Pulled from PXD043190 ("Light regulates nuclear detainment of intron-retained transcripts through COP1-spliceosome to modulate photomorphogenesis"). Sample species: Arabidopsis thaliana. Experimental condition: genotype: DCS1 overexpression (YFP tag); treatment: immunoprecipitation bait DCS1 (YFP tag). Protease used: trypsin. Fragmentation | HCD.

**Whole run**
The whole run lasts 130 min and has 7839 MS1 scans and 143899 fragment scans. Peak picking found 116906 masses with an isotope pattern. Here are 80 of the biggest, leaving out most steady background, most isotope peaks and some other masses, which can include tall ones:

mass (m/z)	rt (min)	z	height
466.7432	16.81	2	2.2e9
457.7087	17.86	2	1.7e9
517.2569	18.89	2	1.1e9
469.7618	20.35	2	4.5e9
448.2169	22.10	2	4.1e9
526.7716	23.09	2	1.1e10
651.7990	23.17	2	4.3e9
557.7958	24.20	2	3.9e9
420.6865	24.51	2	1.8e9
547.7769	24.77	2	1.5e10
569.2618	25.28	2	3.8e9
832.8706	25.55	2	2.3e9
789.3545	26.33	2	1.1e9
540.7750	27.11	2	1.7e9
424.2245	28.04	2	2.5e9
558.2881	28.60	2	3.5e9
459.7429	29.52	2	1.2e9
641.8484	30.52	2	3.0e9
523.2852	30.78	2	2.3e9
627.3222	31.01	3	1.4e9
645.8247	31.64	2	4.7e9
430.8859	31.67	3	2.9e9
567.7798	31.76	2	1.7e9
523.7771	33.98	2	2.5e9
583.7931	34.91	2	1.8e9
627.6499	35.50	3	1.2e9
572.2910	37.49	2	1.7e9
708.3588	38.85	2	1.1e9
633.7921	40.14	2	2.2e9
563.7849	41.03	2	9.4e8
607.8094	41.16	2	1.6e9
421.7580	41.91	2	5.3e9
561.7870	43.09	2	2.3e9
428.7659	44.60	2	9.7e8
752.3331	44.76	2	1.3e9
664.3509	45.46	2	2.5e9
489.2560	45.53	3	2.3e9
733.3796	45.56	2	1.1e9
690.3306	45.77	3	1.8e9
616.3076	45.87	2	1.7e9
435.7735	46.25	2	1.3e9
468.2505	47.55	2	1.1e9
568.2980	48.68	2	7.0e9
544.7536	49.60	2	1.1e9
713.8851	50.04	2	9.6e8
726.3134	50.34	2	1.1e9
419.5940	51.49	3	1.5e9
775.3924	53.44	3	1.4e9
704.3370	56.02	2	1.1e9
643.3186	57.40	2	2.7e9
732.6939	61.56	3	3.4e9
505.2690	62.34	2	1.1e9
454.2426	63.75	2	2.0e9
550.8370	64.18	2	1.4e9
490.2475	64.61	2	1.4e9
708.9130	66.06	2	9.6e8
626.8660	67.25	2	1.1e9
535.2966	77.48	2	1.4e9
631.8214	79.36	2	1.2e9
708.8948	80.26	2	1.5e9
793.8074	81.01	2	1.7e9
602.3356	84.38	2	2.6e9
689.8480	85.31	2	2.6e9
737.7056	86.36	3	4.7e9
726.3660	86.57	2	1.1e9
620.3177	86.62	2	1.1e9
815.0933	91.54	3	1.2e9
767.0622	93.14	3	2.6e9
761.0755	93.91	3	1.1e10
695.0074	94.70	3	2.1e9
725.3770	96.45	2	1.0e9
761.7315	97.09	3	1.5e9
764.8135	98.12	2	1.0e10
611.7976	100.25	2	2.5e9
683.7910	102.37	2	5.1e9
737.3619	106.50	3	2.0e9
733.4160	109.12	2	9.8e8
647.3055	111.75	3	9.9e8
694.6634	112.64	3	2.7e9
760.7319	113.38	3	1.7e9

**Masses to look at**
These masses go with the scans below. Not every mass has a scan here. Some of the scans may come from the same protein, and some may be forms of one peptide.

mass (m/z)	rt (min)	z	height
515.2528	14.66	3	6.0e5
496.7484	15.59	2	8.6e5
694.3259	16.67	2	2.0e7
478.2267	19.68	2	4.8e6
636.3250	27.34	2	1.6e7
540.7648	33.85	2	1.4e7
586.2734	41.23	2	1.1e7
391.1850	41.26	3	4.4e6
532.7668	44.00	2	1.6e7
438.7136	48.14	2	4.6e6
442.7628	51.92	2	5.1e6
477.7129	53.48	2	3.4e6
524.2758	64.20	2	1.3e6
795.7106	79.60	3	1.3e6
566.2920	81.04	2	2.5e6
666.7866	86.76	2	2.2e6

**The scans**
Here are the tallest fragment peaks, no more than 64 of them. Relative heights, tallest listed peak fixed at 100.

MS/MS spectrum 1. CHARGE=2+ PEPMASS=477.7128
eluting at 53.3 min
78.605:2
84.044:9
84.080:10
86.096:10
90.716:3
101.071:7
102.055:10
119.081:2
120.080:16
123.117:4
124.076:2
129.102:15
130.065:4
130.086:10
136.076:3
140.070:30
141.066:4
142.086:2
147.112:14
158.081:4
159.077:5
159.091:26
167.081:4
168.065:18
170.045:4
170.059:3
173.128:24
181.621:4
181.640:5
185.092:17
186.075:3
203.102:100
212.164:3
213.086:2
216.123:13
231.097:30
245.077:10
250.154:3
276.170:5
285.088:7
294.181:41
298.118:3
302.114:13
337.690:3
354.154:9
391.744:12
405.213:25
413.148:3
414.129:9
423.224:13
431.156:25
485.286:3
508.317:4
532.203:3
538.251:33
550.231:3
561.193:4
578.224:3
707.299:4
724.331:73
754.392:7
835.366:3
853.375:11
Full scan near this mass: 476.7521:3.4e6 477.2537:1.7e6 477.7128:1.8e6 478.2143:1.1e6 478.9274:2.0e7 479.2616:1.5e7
Putative peptide: TEWDEFK
How sure: 99%
Matched peaks:
78.605:2 ?
84.044:9 E-H2O immonium
84.080:10 K-NH3 immonium
86.096:10 ?
90.716:3 ?
101.071:7 ?
102.055:10 E immonium
119.081:2 ?
120.080:16 F immonium
123.117:4 ?
124.076:2 ?
129.102:15 y1-H2O+
130.065:4 ?
130.086:10 y1-NH3+
136.076:3 ?
140.070:30 ?
141.066:4 ?
142.086:2 ?
147.112:14 y1+
158.081:4 ?
159.077:5 ?
159.091:26 W immonium
167.081:4 ?
168.065:18 ?
170.045:4 ?
170.059:3 ?
173.128:24 ?
181.621:4 ?
181.640:5 ?
185.092:17 ?
186.075:3 ?
203.102:100 a2+
212.164:3 ?
213.086:2 b2-H2O+
216.123:13 ?
231.097:30 b2+
245.077:10 int DE
250.154:3 ?
276.170:5 y2-H2O+
285.088:7 ?
294.181:41 y2+
298.118:3 ?
302.114:13 int WD
337.690:3 ?
354.154:9 y5-NH3++
391.744:12 ?
405.213:25 y3-H2O+
413.148:3 int EWD-H2O
414.129:9 ?
423.224:13 y3+
431.156:25 int EWD
485.286:3 ?
508.317:4 ?
532.203:3 b4+
538.251:33 y4+
550.231:3 ?
561.193:4 ?
578.224:3 int WDEF
707.299:4 y5-NH3+
724.331:73 y5+
754.392:7 ?
835.366:3 y6-H2O+
853.375:11 y6+

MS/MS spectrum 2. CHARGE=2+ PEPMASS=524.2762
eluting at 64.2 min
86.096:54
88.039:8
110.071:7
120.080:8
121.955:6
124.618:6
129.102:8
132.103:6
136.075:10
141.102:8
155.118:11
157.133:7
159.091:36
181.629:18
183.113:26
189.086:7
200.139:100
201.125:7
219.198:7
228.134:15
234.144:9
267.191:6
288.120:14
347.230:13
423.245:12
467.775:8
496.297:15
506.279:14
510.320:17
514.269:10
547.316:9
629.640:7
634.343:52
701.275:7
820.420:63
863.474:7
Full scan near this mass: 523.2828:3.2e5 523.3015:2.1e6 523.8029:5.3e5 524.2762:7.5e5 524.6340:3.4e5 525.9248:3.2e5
Putative peptide: NLWSAELSK
How sure: 99%
Matched peaks:
86.096:54 L/I immonium
88.039:8 ?
110.071:7 ?
120.080:8 ?
121.955:6 ?
124.618:6 ?
129.102:8 y1-H2O+
132.103:6 ?
136.075:10 ?
141.102:8 ?
155.118:11 ?
157.133:7 ?
159.091:36 W immonium
181.629:18 ?
183.113:26 int LS-H2O
189.086:7 ?
200.139:100 a2+
201.125:7 int LS
219.198:7 ?
228.134:15 b2+
234.144:9 y2+
267.191:6 ?
288.120:14 int SAE
347.230:13 y3+
423.245:12 ?
467.775:8 ?
496.297:15 ?
506.279:14 ?
510.320:17 ?
514.269:10 ?
547.316:9 y5+
629.640:7 ?
634.343:52 y6+
701.275:7 ?
820.420:63 y7+
863.474:7 ?

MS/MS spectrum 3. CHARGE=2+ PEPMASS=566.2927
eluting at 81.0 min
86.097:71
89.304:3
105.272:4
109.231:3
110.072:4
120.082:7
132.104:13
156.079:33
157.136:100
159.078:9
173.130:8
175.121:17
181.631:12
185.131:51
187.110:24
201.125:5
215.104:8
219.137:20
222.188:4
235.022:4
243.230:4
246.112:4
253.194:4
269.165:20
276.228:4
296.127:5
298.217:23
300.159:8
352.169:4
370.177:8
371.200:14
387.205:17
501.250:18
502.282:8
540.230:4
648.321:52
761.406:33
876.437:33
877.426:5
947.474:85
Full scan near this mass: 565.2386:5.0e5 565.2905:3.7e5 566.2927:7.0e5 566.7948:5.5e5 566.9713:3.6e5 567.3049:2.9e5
Putative peptide: AIADLFNPDR
How sure: 99%
Matched peaks:
86.097:71 L/I immonium
89.304:3 ?
105.272:4 ?
109.231:3 ?
110.072:4 ?
120.082:7 F immonium
132.104:13 ?
156.079:33 ?
157.136:100 a2+
159.078:9 ?
173.130:8 ?
175.121:17 y1+
181.631:12 ?
185.131:51 b2+
187.110:24 ?
201.125:5 ?
215.104:8 ?
219.137:20 ?
222.188:4 ?
235.022:4 ?
243.230:4 ?
246.112:4 ?
253.194:4 ?
269.165:20 ?
276.228:4 ?
296.127:5 ?
298.217:23 ?
300.159:8 int IAD
352.169:4 ?
370.177:8 y3-NH3+
371.200:14 b4+
387.205:17 y3+
501.250:18 y4+
502.282:8 ?
540.230:4 ?
648.321:52 y5+
761.406:33 y6+
876.437:33 y7+
877.426:5 ?
947.474:85 y8+

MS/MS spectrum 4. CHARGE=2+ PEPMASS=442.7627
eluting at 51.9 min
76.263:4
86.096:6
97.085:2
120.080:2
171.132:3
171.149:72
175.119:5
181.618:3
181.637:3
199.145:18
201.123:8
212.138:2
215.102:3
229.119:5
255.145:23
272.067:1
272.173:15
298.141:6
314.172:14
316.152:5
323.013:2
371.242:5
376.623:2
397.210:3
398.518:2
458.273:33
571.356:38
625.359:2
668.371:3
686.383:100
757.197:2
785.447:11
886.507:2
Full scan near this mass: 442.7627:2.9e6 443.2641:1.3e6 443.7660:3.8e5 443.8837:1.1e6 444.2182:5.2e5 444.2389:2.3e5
Putative peptide: VVDISVPR
How sure: 99%
Matched peaks:
76.263:4 ?
86.096:6 L/I immonium
97.085:2 ?
120.080:2 ?
171.132:3 ?
171.149:72 a2+
175.119:5 y1+
181.618:3 ?
181.637:3 ?
199.145:18 b2+
201.123:8 int IS
212.138:2 ?
215.102:3 int VD
229.119:5 int DI
255.145:23 y2-NH3+
272.067:1 ?
272.173:15 y2+
298.141:6 int DIS-H2O
314.172:14 b3+
316.152:5 int DIS
323.013:2 ?
371.242:5 y3+
376.623:2 ?
397.210:3 ?
398.518:2 ?
458.273:33 y4+
571.356:38 y5+
625.359:2 ?
668.371:3 y6-H2O+
686.383:100 y6+
757.197:2 ?
785.447:11 y7+
886.507:2 ?

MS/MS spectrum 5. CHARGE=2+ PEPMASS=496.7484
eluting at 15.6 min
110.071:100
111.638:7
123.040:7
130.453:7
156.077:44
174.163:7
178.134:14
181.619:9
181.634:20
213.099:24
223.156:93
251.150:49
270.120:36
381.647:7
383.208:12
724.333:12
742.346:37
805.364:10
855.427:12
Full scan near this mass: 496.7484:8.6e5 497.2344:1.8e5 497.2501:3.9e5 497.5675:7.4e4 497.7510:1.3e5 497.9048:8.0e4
Putative peptide: HITGSNIGGH
How sure: 99%
Matched peaks:
110.071:100 H immonium
111.638:7 ?
123.040:7 ?
130.453:7 ?
156.077:44 y1+
174.163:7 ?
178.134:14 ?
181.619:9 ?
181.634:20 ?
213.099:24 y2+
223.156:93 a2+
251.150:49 b2+
270.120:36 y3+
381.647:7 ?
383.208:12 y4+
724.333:12 y8-H2O+
742.346:37 y8+
805.364:10 ?
855.427:12 y9+

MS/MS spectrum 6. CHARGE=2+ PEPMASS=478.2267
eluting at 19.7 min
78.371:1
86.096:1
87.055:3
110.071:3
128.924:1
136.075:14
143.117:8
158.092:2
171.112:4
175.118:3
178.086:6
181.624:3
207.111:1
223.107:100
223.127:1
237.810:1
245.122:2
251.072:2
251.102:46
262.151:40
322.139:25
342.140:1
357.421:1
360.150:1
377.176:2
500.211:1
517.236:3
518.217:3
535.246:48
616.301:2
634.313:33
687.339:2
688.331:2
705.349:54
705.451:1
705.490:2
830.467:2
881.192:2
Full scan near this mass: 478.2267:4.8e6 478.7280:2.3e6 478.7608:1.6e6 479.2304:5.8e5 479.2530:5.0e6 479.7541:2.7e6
Putative peptide: SYAVGTDSR
How sure: 99%
Matched peaks:
78.371:1 ?
86.096:1 ?
87.055:3 ?
110.071:3 ?
128.924:1 ?
136.075:14 Y immonium
143.117:8 int AV-CO
158.092:2 y1-NH3+
171.112:4 int AV
175.118:3 y1+
178.086:6 ?
181.624:3 ?
207.111:1 ?
223.107:100 a2+
223.127:1 ?
237.810:1 ?
245.122:2 y2-NH3+
251.072:2 ?
251.102:46 b2+
262.151:40 y2+
322.139:25 b3+
342.140:1 ?
357.421:1 ?
360.150:1 y3-NH3+
377.176:2 y3+
500.211:1 ?
517.236:3 y5-H2O+
518.217:3 y5-NH3+
535.246:48 y5+
616.301:2 y6-H2O+
634.313:33 y6+
687.339:2 y7-H2O+
688.331:2 y7-NH3+
705.349:54 y7+
705.451:1 ?
705.490:2 ?
830.467:2 ?
881.192:2 ?

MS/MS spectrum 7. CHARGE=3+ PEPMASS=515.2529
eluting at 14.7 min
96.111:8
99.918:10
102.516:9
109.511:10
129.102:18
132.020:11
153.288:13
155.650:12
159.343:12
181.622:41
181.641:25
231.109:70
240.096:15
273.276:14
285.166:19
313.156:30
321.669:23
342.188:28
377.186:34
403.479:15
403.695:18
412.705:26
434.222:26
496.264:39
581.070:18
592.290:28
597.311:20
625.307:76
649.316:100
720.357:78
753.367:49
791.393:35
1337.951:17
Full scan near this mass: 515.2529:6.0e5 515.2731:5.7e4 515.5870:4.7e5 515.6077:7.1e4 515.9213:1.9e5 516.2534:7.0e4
Putative peptide: RQGPGEQAAGSASEAK
How sure: 99%
Matched peaks:
96.111:8 ?
99.918:10 ?
102.516:9 ?
109.511:10 ?
129.102:18 y1-H2O+
132.020:11 ?
153.288:13 ?
155.650:12 ?
159.343:12 ?
181.622:41 ?
181.641:25 ?
231.109:70 ?
240.096:15 ?
273.276:14 ?
285.166:19 b2+
313.156:30 b6++
321.669:23 ?
342.188:28 b3+
377.186:34 b7++
403.479:15 ?
403.695:18 b8-H2O++
412.705:26 b8++
434.222:26 y4+
496.264:39 b5+
581.070:18 ?
592.290:28 y6+
597.311:20 a6+
625.307:76 b6+
649.316:100 y7+
720.357:78 y8+
753.367:49 b7+
791.393:35 y9+
1337.951:17 ?

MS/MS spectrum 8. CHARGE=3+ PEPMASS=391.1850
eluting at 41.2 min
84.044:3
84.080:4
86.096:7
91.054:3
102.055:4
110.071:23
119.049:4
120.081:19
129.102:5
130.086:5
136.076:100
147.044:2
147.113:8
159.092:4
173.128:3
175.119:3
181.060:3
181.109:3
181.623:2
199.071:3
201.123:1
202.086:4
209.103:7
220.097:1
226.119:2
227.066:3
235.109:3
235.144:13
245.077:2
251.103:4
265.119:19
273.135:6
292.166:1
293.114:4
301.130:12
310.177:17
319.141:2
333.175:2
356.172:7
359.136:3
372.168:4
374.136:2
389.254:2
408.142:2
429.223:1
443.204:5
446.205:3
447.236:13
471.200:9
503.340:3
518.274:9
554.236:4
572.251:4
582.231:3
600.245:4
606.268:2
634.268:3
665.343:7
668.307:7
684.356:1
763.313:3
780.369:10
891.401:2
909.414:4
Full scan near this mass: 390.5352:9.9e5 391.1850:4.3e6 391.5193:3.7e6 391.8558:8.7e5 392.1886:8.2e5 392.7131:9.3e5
Putative peptide: VYEDFAHYK
How sure: 99%
Matched peaks:
84.044:3 E-H2O immonium
84.080:4 K-NH3 immonium
86.096:7 ?
91.054:3 ?
102.055:4 E immonium
110.071:23 H immonium
119.049:4 ?
120.081:19 F immonium
129.102:5 y1-H2O+
130.086:5 y1-NH3+
136.076:100 Y immonium
147.044:2 ?
147.113:8 y1+
159.092:4 ?
173.128:3 ?
175.119:3 ?
181.060:3 ?
181.109:3 int AH-CO
181.623:2 ?
199.071:3 ?
201.123:1 ?
202.086:4 ?
209.103:7 int AH
220.097:1 ?
226.119:2 ?
227.066:3 int ED-H2O
235.109:3 ?
235.144:13 a2+
245.077:2 int ED
251.103:4 ?
265.119:19 int YE-CO
273.135:6 int HY-CO
292.166:1 y2-H2O+
293.114:4 int YE
301.130:12 int HY
310.177:17 y2+
319.141:2 ?
333.175:2 y5++
356.172:7 int FAH
359.136:3 ?
372.168:4 int AHY
374.136:2 ?
389.254:2 ?
408.142:2 int YED
429.223:1 y3-H2O+
443.204:5 ?
446.205:3 y7-H2O++
447.236:13 y3+
471.200:9 int DFAH
503.340:3 ?
518.274:9 y4+
554.236:4 ?
572.251:4 ?
582.231:3 ?
600.245:4 ?
606.268:2 ?
634.268:3 ?
665.343:7 y5+
668.307:7 ?
684.356:1 ?
763.313:3 ?
780.369:10 y6+
891.401:2 y7-H2O+
909.414:4 y7+

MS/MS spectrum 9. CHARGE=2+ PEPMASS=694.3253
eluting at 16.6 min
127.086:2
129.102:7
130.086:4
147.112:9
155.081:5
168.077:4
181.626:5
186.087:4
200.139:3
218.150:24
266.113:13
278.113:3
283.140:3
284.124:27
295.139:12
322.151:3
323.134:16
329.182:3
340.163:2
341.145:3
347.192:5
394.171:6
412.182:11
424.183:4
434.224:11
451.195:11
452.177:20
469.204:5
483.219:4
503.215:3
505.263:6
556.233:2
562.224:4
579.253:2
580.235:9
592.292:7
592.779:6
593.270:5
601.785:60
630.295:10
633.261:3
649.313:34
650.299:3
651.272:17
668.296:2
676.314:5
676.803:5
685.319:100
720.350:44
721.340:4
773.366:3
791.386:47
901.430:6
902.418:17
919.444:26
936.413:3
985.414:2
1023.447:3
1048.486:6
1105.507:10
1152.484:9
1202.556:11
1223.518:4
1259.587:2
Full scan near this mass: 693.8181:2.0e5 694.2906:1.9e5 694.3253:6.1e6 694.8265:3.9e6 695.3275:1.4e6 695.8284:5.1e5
Relative to scan 7, this peptide measures about 156.10 Da lighter. Recurring here: scan 7's y4+, y6+, y7+, y8+ and y9+. Shifted by that mass: scan 7's b3+ to 186.087 (b2+ here), b5+ to 340.163 (b4+ here), b6+ to 469.204 (b5+ here).
Putative peptide: QGPGEQAAGSASEAK
How sure: 99%
Matched peaks:
127.086:2 int GP-CO
129.102:7 y1-H2O+
130.086:4 y1-NH3+
147.112:9 y1+
155.081:5 int GP
168.077:4 b2-H2O+
181.626:5 ?
186.087:4 b2+
200.139:3 y2-H2O+
218.150:24 y2+
266.113:13 b3-NH3+
278.113:3 ?
283.140:3 b3+
284.124:27 int PGE
295.139:12 ?
322.151:3 b4-H2O+
323.134:16 b4-NH3+
329.182:3 y3-H2O+
340.163:2 b4+
341.145:3 int GPGE
347.192:5 y3+
394.171:6 ?
412.182:11 int PGEQ
424.183:4 ?
434.224:11 y4+
451.195:11 b5-H2O+
452.177:20 b5-NH3+
469.204:5 b5+
483.219:4 int PGEQA
503.215:3 ?
505.263:6 y5+
556.233:2 ?
562.224:4 ?
579.253:2 b6-H2O+
580.235:9 b6-NH3+
592.292:7 y6+
592.779:6 y13-H2O++
593.270:5 y13-NH3++
601.785:60 y13++
630.295:10 y14++
633.261:3 ?
649.313:34 y7+
650.299:3 ?
651.272:17 b7-NH3+
668.296:2 b7+
676.314:5 ?
676.803:5 ?
685.319:100 precursor-H2O++
720.350:44 y8+
721.340:4 ?
773.366:3 ?
791.386:47 y9+
901.430:6 y10-H2O+
902.418:17 y10-NH3+
919.444:26 y10+
936.413:3 b11-H2O+
985.414:2 ?
1023.447:3 b12-H2O+
1048.486:6 y11+
1105.507:10 y12+
1152.484:9 b13-H2O+
1202.556:11 y13+
1223.518:4 b14-H2O+
1259.587:2 y14+

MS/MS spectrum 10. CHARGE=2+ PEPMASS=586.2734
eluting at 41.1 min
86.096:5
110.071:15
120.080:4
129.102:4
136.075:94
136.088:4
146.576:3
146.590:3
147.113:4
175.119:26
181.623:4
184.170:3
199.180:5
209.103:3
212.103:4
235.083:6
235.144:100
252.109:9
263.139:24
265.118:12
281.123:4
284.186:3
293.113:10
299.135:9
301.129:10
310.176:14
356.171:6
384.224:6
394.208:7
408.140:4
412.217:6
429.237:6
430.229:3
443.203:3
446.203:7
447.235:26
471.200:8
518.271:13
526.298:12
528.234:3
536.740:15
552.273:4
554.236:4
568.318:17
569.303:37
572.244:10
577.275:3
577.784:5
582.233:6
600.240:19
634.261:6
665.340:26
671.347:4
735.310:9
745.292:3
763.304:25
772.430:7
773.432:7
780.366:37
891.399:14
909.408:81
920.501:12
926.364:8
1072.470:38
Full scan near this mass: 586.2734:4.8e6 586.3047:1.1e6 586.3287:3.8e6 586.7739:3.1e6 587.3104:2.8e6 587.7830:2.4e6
The same neutral mass as scan 8, in a different charge state and at about the same time. The peaks in common include that scan's y1+, y2+, y3+, y4+, y5+, y6+ and y7+.
Putative peptide: VYEDFAHYK
How sure: 99%
Matched peaks:
86.096:5 ?
110.071:15 H immonium
120.080:4 F immonium
129.102:4 y1-H2O+
136.075:94 Y immonium
136.088:4 ?
146.576:3 ?
146.590:3 ?
147.113:4 y1+
175.119:26 ?
181.623:4 ?
184.170:3 ?
199.180:5 ?
209.103:3 int AH
212.103:4 ?
235.083:6 ?
235.144:100 a2+
252.109:9 ?
263.139:24 b2+
265.118:12 int YE-CO
281.123:4 ?
284.186:3 ?
293.113:10 int YE
299.135:9 ?
301.129:10 int HY
310.176:14 y2+
356.171:6 int FAH
384.224:6 ?
394.208:7 ?
408.140:4 int YED
412.217:6 ?
429.237:6 ?
430.229:3 ?
443.203:3 ?
446.203:7 y7-H2O++
447.235:26 y3+
471.200:8 int DFAH
518.271:13 y4+
526.298:12 ?
528.234:3 ?
536.740:15 y8++
552.273:4 ?
554.236:4 ?
568.318:17 ?
569.303:37 ?
572.244:10 ?
577.275:3 ?
577.784:5 ?
582.233:6 ?
600.240:19 ?
634.261:6 ?
665.340:26 y5+
671.347:4 ?
735.310:9 ?
745.292:3 ?
763.304:25 ?
772.430:7 ?
773.432:7 ?
780.366:37 y6+
891.399:14 y7-H2O+
909.408:81 y7+
920.501:12 ?
926.364:8 ?
1072.470:38 y8+

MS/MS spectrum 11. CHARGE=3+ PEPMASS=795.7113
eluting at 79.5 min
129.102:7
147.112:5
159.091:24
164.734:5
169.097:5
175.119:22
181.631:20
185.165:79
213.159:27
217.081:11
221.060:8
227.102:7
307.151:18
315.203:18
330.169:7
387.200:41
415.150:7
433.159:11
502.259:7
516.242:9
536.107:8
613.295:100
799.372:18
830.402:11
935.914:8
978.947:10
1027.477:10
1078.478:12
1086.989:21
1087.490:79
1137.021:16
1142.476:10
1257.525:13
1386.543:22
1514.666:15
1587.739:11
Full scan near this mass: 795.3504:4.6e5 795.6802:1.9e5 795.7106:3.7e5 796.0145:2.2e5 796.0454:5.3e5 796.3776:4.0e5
Putative peptide: IVSESEILKEDDNNWPEPDR
How sure: 99%
Matched peaks:
129.102:7 ?
147.112:5 ?
159.091:24 W immonium
164.734:5 ?
169.097:5 ?
175.119:22 y1+
181.631:20 ?
185.165:79 a2+
213.159:27 b2+
217.081:11 int SE
221.060:8 ?
227.102:7 int PE
307.151:18 y5++
315.203:18 ?
330.169:7 int SEI
387.200:41 y3+
415.150:7 ?
433.159:11 int SESE
502.259:7 ?
516.242:9 y4+
536.107:8 ?
613.295:100 y5+
799.372:18 y6+
830.402:11 ?
935.914:8 ?
978.947:10 y16++
1027.477:10 y8+
1078.478:12 y18-NH3++
1086.989:21 y18++
1087.490:79 ?
1137.021:16 ?
1142.476:10 y9+
1257.525:13 y10+
1386.543:22 y11+
1514.666:15 y12+
1587.739:11 ?

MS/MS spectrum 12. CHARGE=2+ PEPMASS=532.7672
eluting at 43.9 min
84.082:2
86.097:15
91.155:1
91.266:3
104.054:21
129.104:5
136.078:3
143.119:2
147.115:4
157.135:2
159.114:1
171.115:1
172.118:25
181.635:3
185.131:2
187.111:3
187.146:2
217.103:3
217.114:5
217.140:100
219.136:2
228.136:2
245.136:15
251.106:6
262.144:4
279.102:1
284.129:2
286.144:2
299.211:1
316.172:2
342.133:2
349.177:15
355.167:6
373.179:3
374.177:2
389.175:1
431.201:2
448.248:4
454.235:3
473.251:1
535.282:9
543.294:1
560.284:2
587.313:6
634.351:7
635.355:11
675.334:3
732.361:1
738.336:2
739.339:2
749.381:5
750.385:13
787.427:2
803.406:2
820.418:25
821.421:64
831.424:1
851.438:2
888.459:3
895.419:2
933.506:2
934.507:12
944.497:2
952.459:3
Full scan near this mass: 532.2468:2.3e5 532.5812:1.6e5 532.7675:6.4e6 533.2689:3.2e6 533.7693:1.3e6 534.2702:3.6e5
Putative peptide: MIADVSVSDK
How sure: 99%
Matched peaks:
84.082:2 K-NH3 immonium
86.097:15 L/I immonium
91.155:1 ?
91.266:3 ?
104.054:21 M immonium
129.104:5 y1-H2O+
136.078:3 ?
143.119:2 ?
147.115:4 y1+
157.135:2 int IA-CO
159.114:1 int VS-CO
171.115:1 ?
172.118:25 ?
181.635:3 ?
185.131:2 int IA
187.111:3 int VS
187.146:2 ?
217.103:3 ?
217.114:5 ?
217.140:100 a2+
219.136:2 ?
228.136:2 ?
245.136:15 b2+
251.106:6 ?
262.144:4 y2+
279.102:1 ?
284.129:2 ?
286.144:2 int ADV
299.211:1 ?
316.172:2 b3+
342.133:2 ?
349.177:15 y3+
355.167:6 ?
373.179:3 int ADVS
374.177:2 ?
389.175:1 int SVSD
431.201:2 b4+
448.248:4 y4+
454.235:3 ?
473.251:1 ?
535.282:9 y5+
543.294:1 ?
560.284:2 ?
587.313:6 ?
634.351:7 y6+
635.355:11 ?
675.334:3 ?
732.361:1 y7-NH3+
738.336:2 ?
739.339:2 ?
749.381:5 y7+
750.385:13 ?
787.427:2 ?
803.406:2 b8+
820.418:25 y8+
821.421:64 ?
831.424:1 ?
851.438:2 ?
888.459:3 ?
895.419:2 ?
933.506:2 y9+
934.507:12 ?
944.497:2 ?
952.459:3 ?

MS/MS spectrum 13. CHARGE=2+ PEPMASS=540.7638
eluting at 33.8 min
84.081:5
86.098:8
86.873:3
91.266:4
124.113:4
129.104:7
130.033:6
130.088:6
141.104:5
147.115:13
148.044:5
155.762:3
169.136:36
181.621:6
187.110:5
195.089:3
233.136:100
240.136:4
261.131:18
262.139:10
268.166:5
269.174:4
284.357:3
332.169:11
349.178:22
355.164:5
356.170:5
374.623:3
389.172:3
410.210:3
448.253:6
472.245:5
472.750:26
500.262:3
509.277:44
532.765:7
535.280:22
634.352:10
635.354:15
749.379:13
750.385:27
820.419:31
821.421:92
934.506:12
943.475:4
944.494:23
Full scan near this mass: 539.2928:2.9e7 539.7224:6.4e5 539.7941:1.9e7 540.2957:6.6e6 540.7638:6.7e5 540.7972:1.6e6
Relative to scan 12, this peptide measures about 15.99 Da heavier. Recurring here: scan 12's y1+, y3+, y5+, y6+, y7+ and y8+. Moved by the same mass: that scan's b2+ to 261.131, b3+ to 332.169.
Putative peptide: M[Oxidation]IADVSVSDK
How sure: 99%
Matched peaks:
84.081:5 K-NH3 immonium
86.098:8 L/I immonium
86.873:3 ?
91.266:4 ?
124.113:4 ?
129.104:7 y1-H2O+
130.033:6 ?
130.088:6 y1-NH3+
141.104:5 ?
147.115:13 y1+
148.044:5 ?
155.762:3 ?
169.136:36 ?
181.621:6 ?
187.110:5 int VS
195.089:3 ?
233.136:100 a2+
240.136:4 ?
261.131:18 b2+
262.139:10 ?
268.166:5 ?
269.174:4 ?
284.357:3 ?
332.169:11 b3+
349.178:22 y3+
355.164:5 ?
356.170:5 ?
374.623:3 ?
389.172:3 int SVSD
410.210:3 ?
448.253:6 ?
472.245:5 ?
472.750:26 ?
500.262:3 ?
509.277:44 ?
532.765:7 ?
535.280:22 y5+
634.352:10 y6+
635.354:15 ?
749.379:13 y7+
750.385:27 ?
820.419:31 y8+
821.421:92 ?
934.506:12 ?
943.475:4 ?
944.494:23 ?

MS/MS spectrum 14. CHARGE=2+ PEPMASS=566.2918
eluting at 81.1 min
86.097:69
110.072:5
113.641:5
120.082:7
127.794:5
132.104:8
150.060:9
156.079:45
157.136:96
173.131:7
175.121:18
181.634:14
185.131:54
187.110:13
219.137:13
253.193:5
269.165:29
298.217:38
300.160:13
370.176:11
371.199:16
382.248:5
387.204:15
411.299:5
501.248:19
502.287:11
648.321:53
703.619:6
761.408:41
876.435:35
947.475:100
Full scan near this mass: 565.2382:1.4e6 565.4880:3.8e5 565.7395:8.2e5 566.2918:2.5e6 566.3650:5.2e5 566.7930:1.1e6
The same precursor as scan 3 and at about the same time. Shared peaks include that scan's b4+, y1+, y3+, y4+, y5+, y6+, y7+ and y8+.
Putative peptide: AIADLFNPDR
How sure: 99%
Matched peaks:
86.097:69 L/I immonium
110.072:5 ?
113.641:5 ?
120.082:7 F immonium
127.794:5 ?
132.104:8 ?
150.060:9 ?
156.079:45 ?
157.136:96 a2+
173.131:7 ?
175.121:18 y1+
181.634:14 ?
185.131:54 b2+
187.110:13 ?
219.137:13 ?
253.193:5 ?
269.165:29 ?
298.217:38 ?
300.160:13 int IAD
370.176:11 y3-NH3+
371.199:16 b4+
382.248:5 ?
387.204:15 y3+
411.299:5 ?
501.248:19 y4+
502.287:11 ?
648.321:53 y5+
703.619:6 ?
761.408:41 y6+
876.435:35 y7+
947.475:100 y8+

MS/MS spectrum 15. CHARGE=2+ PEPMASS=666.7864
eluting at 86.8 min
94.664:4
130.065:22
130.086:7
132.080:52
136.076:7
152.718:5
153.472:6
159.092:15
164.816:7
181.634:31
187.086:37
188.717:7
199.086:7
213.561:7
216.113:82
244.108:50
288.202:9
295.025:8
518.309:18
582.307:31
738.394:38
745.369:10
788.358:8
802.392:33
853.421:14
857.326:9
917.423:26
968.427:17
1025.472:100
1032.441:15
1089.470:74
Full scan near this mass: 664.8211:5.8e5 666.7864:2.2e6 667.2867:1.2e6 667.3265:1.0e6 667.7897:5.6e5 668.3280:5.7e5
Putative peptide: GWGDDGYFM[Oxidation]IR
How sure: 99%
Matched peaks:
94.664:4 ?
130.065:22 ?
130.086:7 ?
132.080:52 ?
136.076:7 Y immonium
152.718:5 ?
153.472:6 ?
159.092:15 W immonium
164.816:7 ?
181.634:31 ?
187.086:37 ?
188.717:7 ?
199.086:7 ?
213.561:7 ?
216.113:82 a2+
244.108:50 b2+
288.202:9 y2+
295.025:8 ?
518.309:18 y4-CH4SO+
582.307:31 y4+
738.394:38 y6-CH4SO+
745.369:10 y5+
788.358:8 ?
802.392:33 y6+
853.421:14 y7-CH4SO+
857.326:9 ?
917.423:26 y7+
968.427:17 ?
1025.472:100 y9-CH4SO+
1032.441:15 y8+
1089.470:74 y9+

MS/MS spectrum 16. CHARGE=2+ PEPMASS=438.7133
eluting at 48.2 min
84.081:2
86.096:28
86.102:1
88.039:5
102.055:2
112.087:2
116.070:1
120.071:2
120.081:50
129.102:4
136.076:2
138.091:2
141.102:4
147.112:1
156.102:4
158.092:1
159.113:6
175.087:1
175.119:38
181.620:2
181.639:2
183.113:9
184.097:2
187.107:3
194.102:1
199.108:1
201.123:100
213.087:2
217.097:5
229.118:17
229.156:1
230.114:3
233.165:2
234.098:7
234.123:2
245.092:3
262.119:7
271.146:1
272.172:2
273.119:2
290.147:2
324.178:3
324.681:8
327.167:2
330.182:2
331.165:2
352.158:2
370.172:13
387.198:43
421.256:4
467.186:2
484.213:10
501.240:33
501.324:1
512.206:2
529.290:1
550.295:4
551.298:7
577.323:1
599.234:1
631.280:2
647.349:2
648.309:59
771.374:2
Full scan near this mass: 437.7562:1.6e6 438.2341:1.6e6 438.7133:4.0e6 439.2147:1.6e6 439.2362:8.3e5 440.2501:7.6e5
Relative to scan 14, this peptide measures about 255.16 Da lighter. The peaks in common include that scan's y1+, y3+, y4+ and y5+.
Putative peptide: DLFNPDR
How sure: 98%
Matched peaks:
84.081:2 ?
86.096:28 L/I immonium
86.102:1 ?
88.039:5 a1+
102.055:2 ?
112.087:2 R-NH3 immonium
116.070:1 ?
120.071:2 ?
120.081:50 F immonium
129.102:4 ?
136.076:2 ?
138.091:2 ?
141.102:4 ?
147.112:1 ?
156.102:4 ?
158.092:1 y1-NH3+
159.113:6 ?
175.087:1 ?
175.119:38 y1+
181.620:2 ?
181.639:2 ?
183.113:9 ?
184.097:2 ?
187.107:3 ?
194.102:1 ?
199.108:1 ?
201.123:100 a2+
213.087:2 int PD
217.097:5 ?
229.118:17 b2+
229.156:1 ?
230.114:3 ?
233.165:2 ?
234.098:7 ?
234.123:2 int FN-CO
245.092:3 ?
262.119:7 int FN
271.146:1 ?
272.172:2 ?
273.119:2 y2-NH3+
290.147:2 y2+
324.178:3 ?
324.681:8 ?
327.167:2 ?
330.182:2 ?
331.165:2 ?
352.158:2 ?
370.172:13 y3-NH3+
387.198:43 y3+
421.256:4 ?
467.186:2 ?
484.213:10 y4-NH3+
501.240:33 y4+
501.324:1 ?
512.206:2 ?
529.290:1 ?
550.295:4 ?
551.298:7 ?
577.323:1 ?
599.234:1 ?
631.280:2 y5-NH3+
647.349:2 ?
648.309:59 y5+
771.374:2 ?

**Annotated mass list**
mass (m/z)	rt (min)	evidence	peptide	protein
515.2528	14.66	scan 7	RQGPGEQAAGSASEAK	At2g27730
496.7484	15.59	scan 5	HITGSNIGGH	CATHB3
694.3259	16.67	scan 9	QGPGEQAAGSASEAK	At2g27730
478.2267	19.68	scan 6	SYAVGTDSR	UGD4 (or a close relative)
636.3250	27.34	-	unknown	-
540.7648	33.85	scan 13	M[Oxidation]IADVSVSDK	UGD4 (or a close relative)
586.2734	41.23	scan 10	VYEDFAHYK	CATHB3 (or a close relative)
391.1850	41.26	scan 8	VYEDFAHYK	CATHB3 (or a close relative)
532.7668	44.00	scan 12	MIADVSVSDK	UGD4 (or a close relative)
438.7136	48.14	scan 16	DLFNPDR	UGD4 (or a close relative)
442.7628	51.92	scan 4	VVDISVPR	UGD4 (or a close relative)
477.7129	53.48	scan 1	TEWDEFK	UGD4 (or a close relative)
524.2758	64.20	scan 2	NLWSAELSK	UGD4 (or a close relative)
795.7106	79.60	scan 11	IVSESEILKEDDNNWPEPDR	MAGO
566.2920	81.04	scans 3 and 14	AIADLFNPDR	UGD4
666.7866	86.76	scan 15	GWGDDGYFM[Oxidation]IR	CATHB3

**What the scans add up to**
- Scans 1, 2, 3, 4, 6, 12, 13, 14 and 16: 7 peptides of UDP-glucose 6-dehydrogenase 4 (UGD4, Q9FM01). These scans cover residues 31-38, 112-121, 164-173, 208-216, 248-256 and 420-426 of its 480 residues. 6 of the peptides could also come from a close relative.
- Scans 5, 8, 10 and 15: 3 peptides of Cathepsin B-like protease 3 (CATHB3, Q94K85). These scans cover residues 263-271, 277-286 and 312-322 of its 359 residues. 1 of the peptides could also come from a close relative.
- Scans 7 and 9: 2 peptides of Uncharacterized protein At2g27730, mitochondrial (At2g27730, Q9ZUX4). These scans cover residues 45-60 of its 113 residues.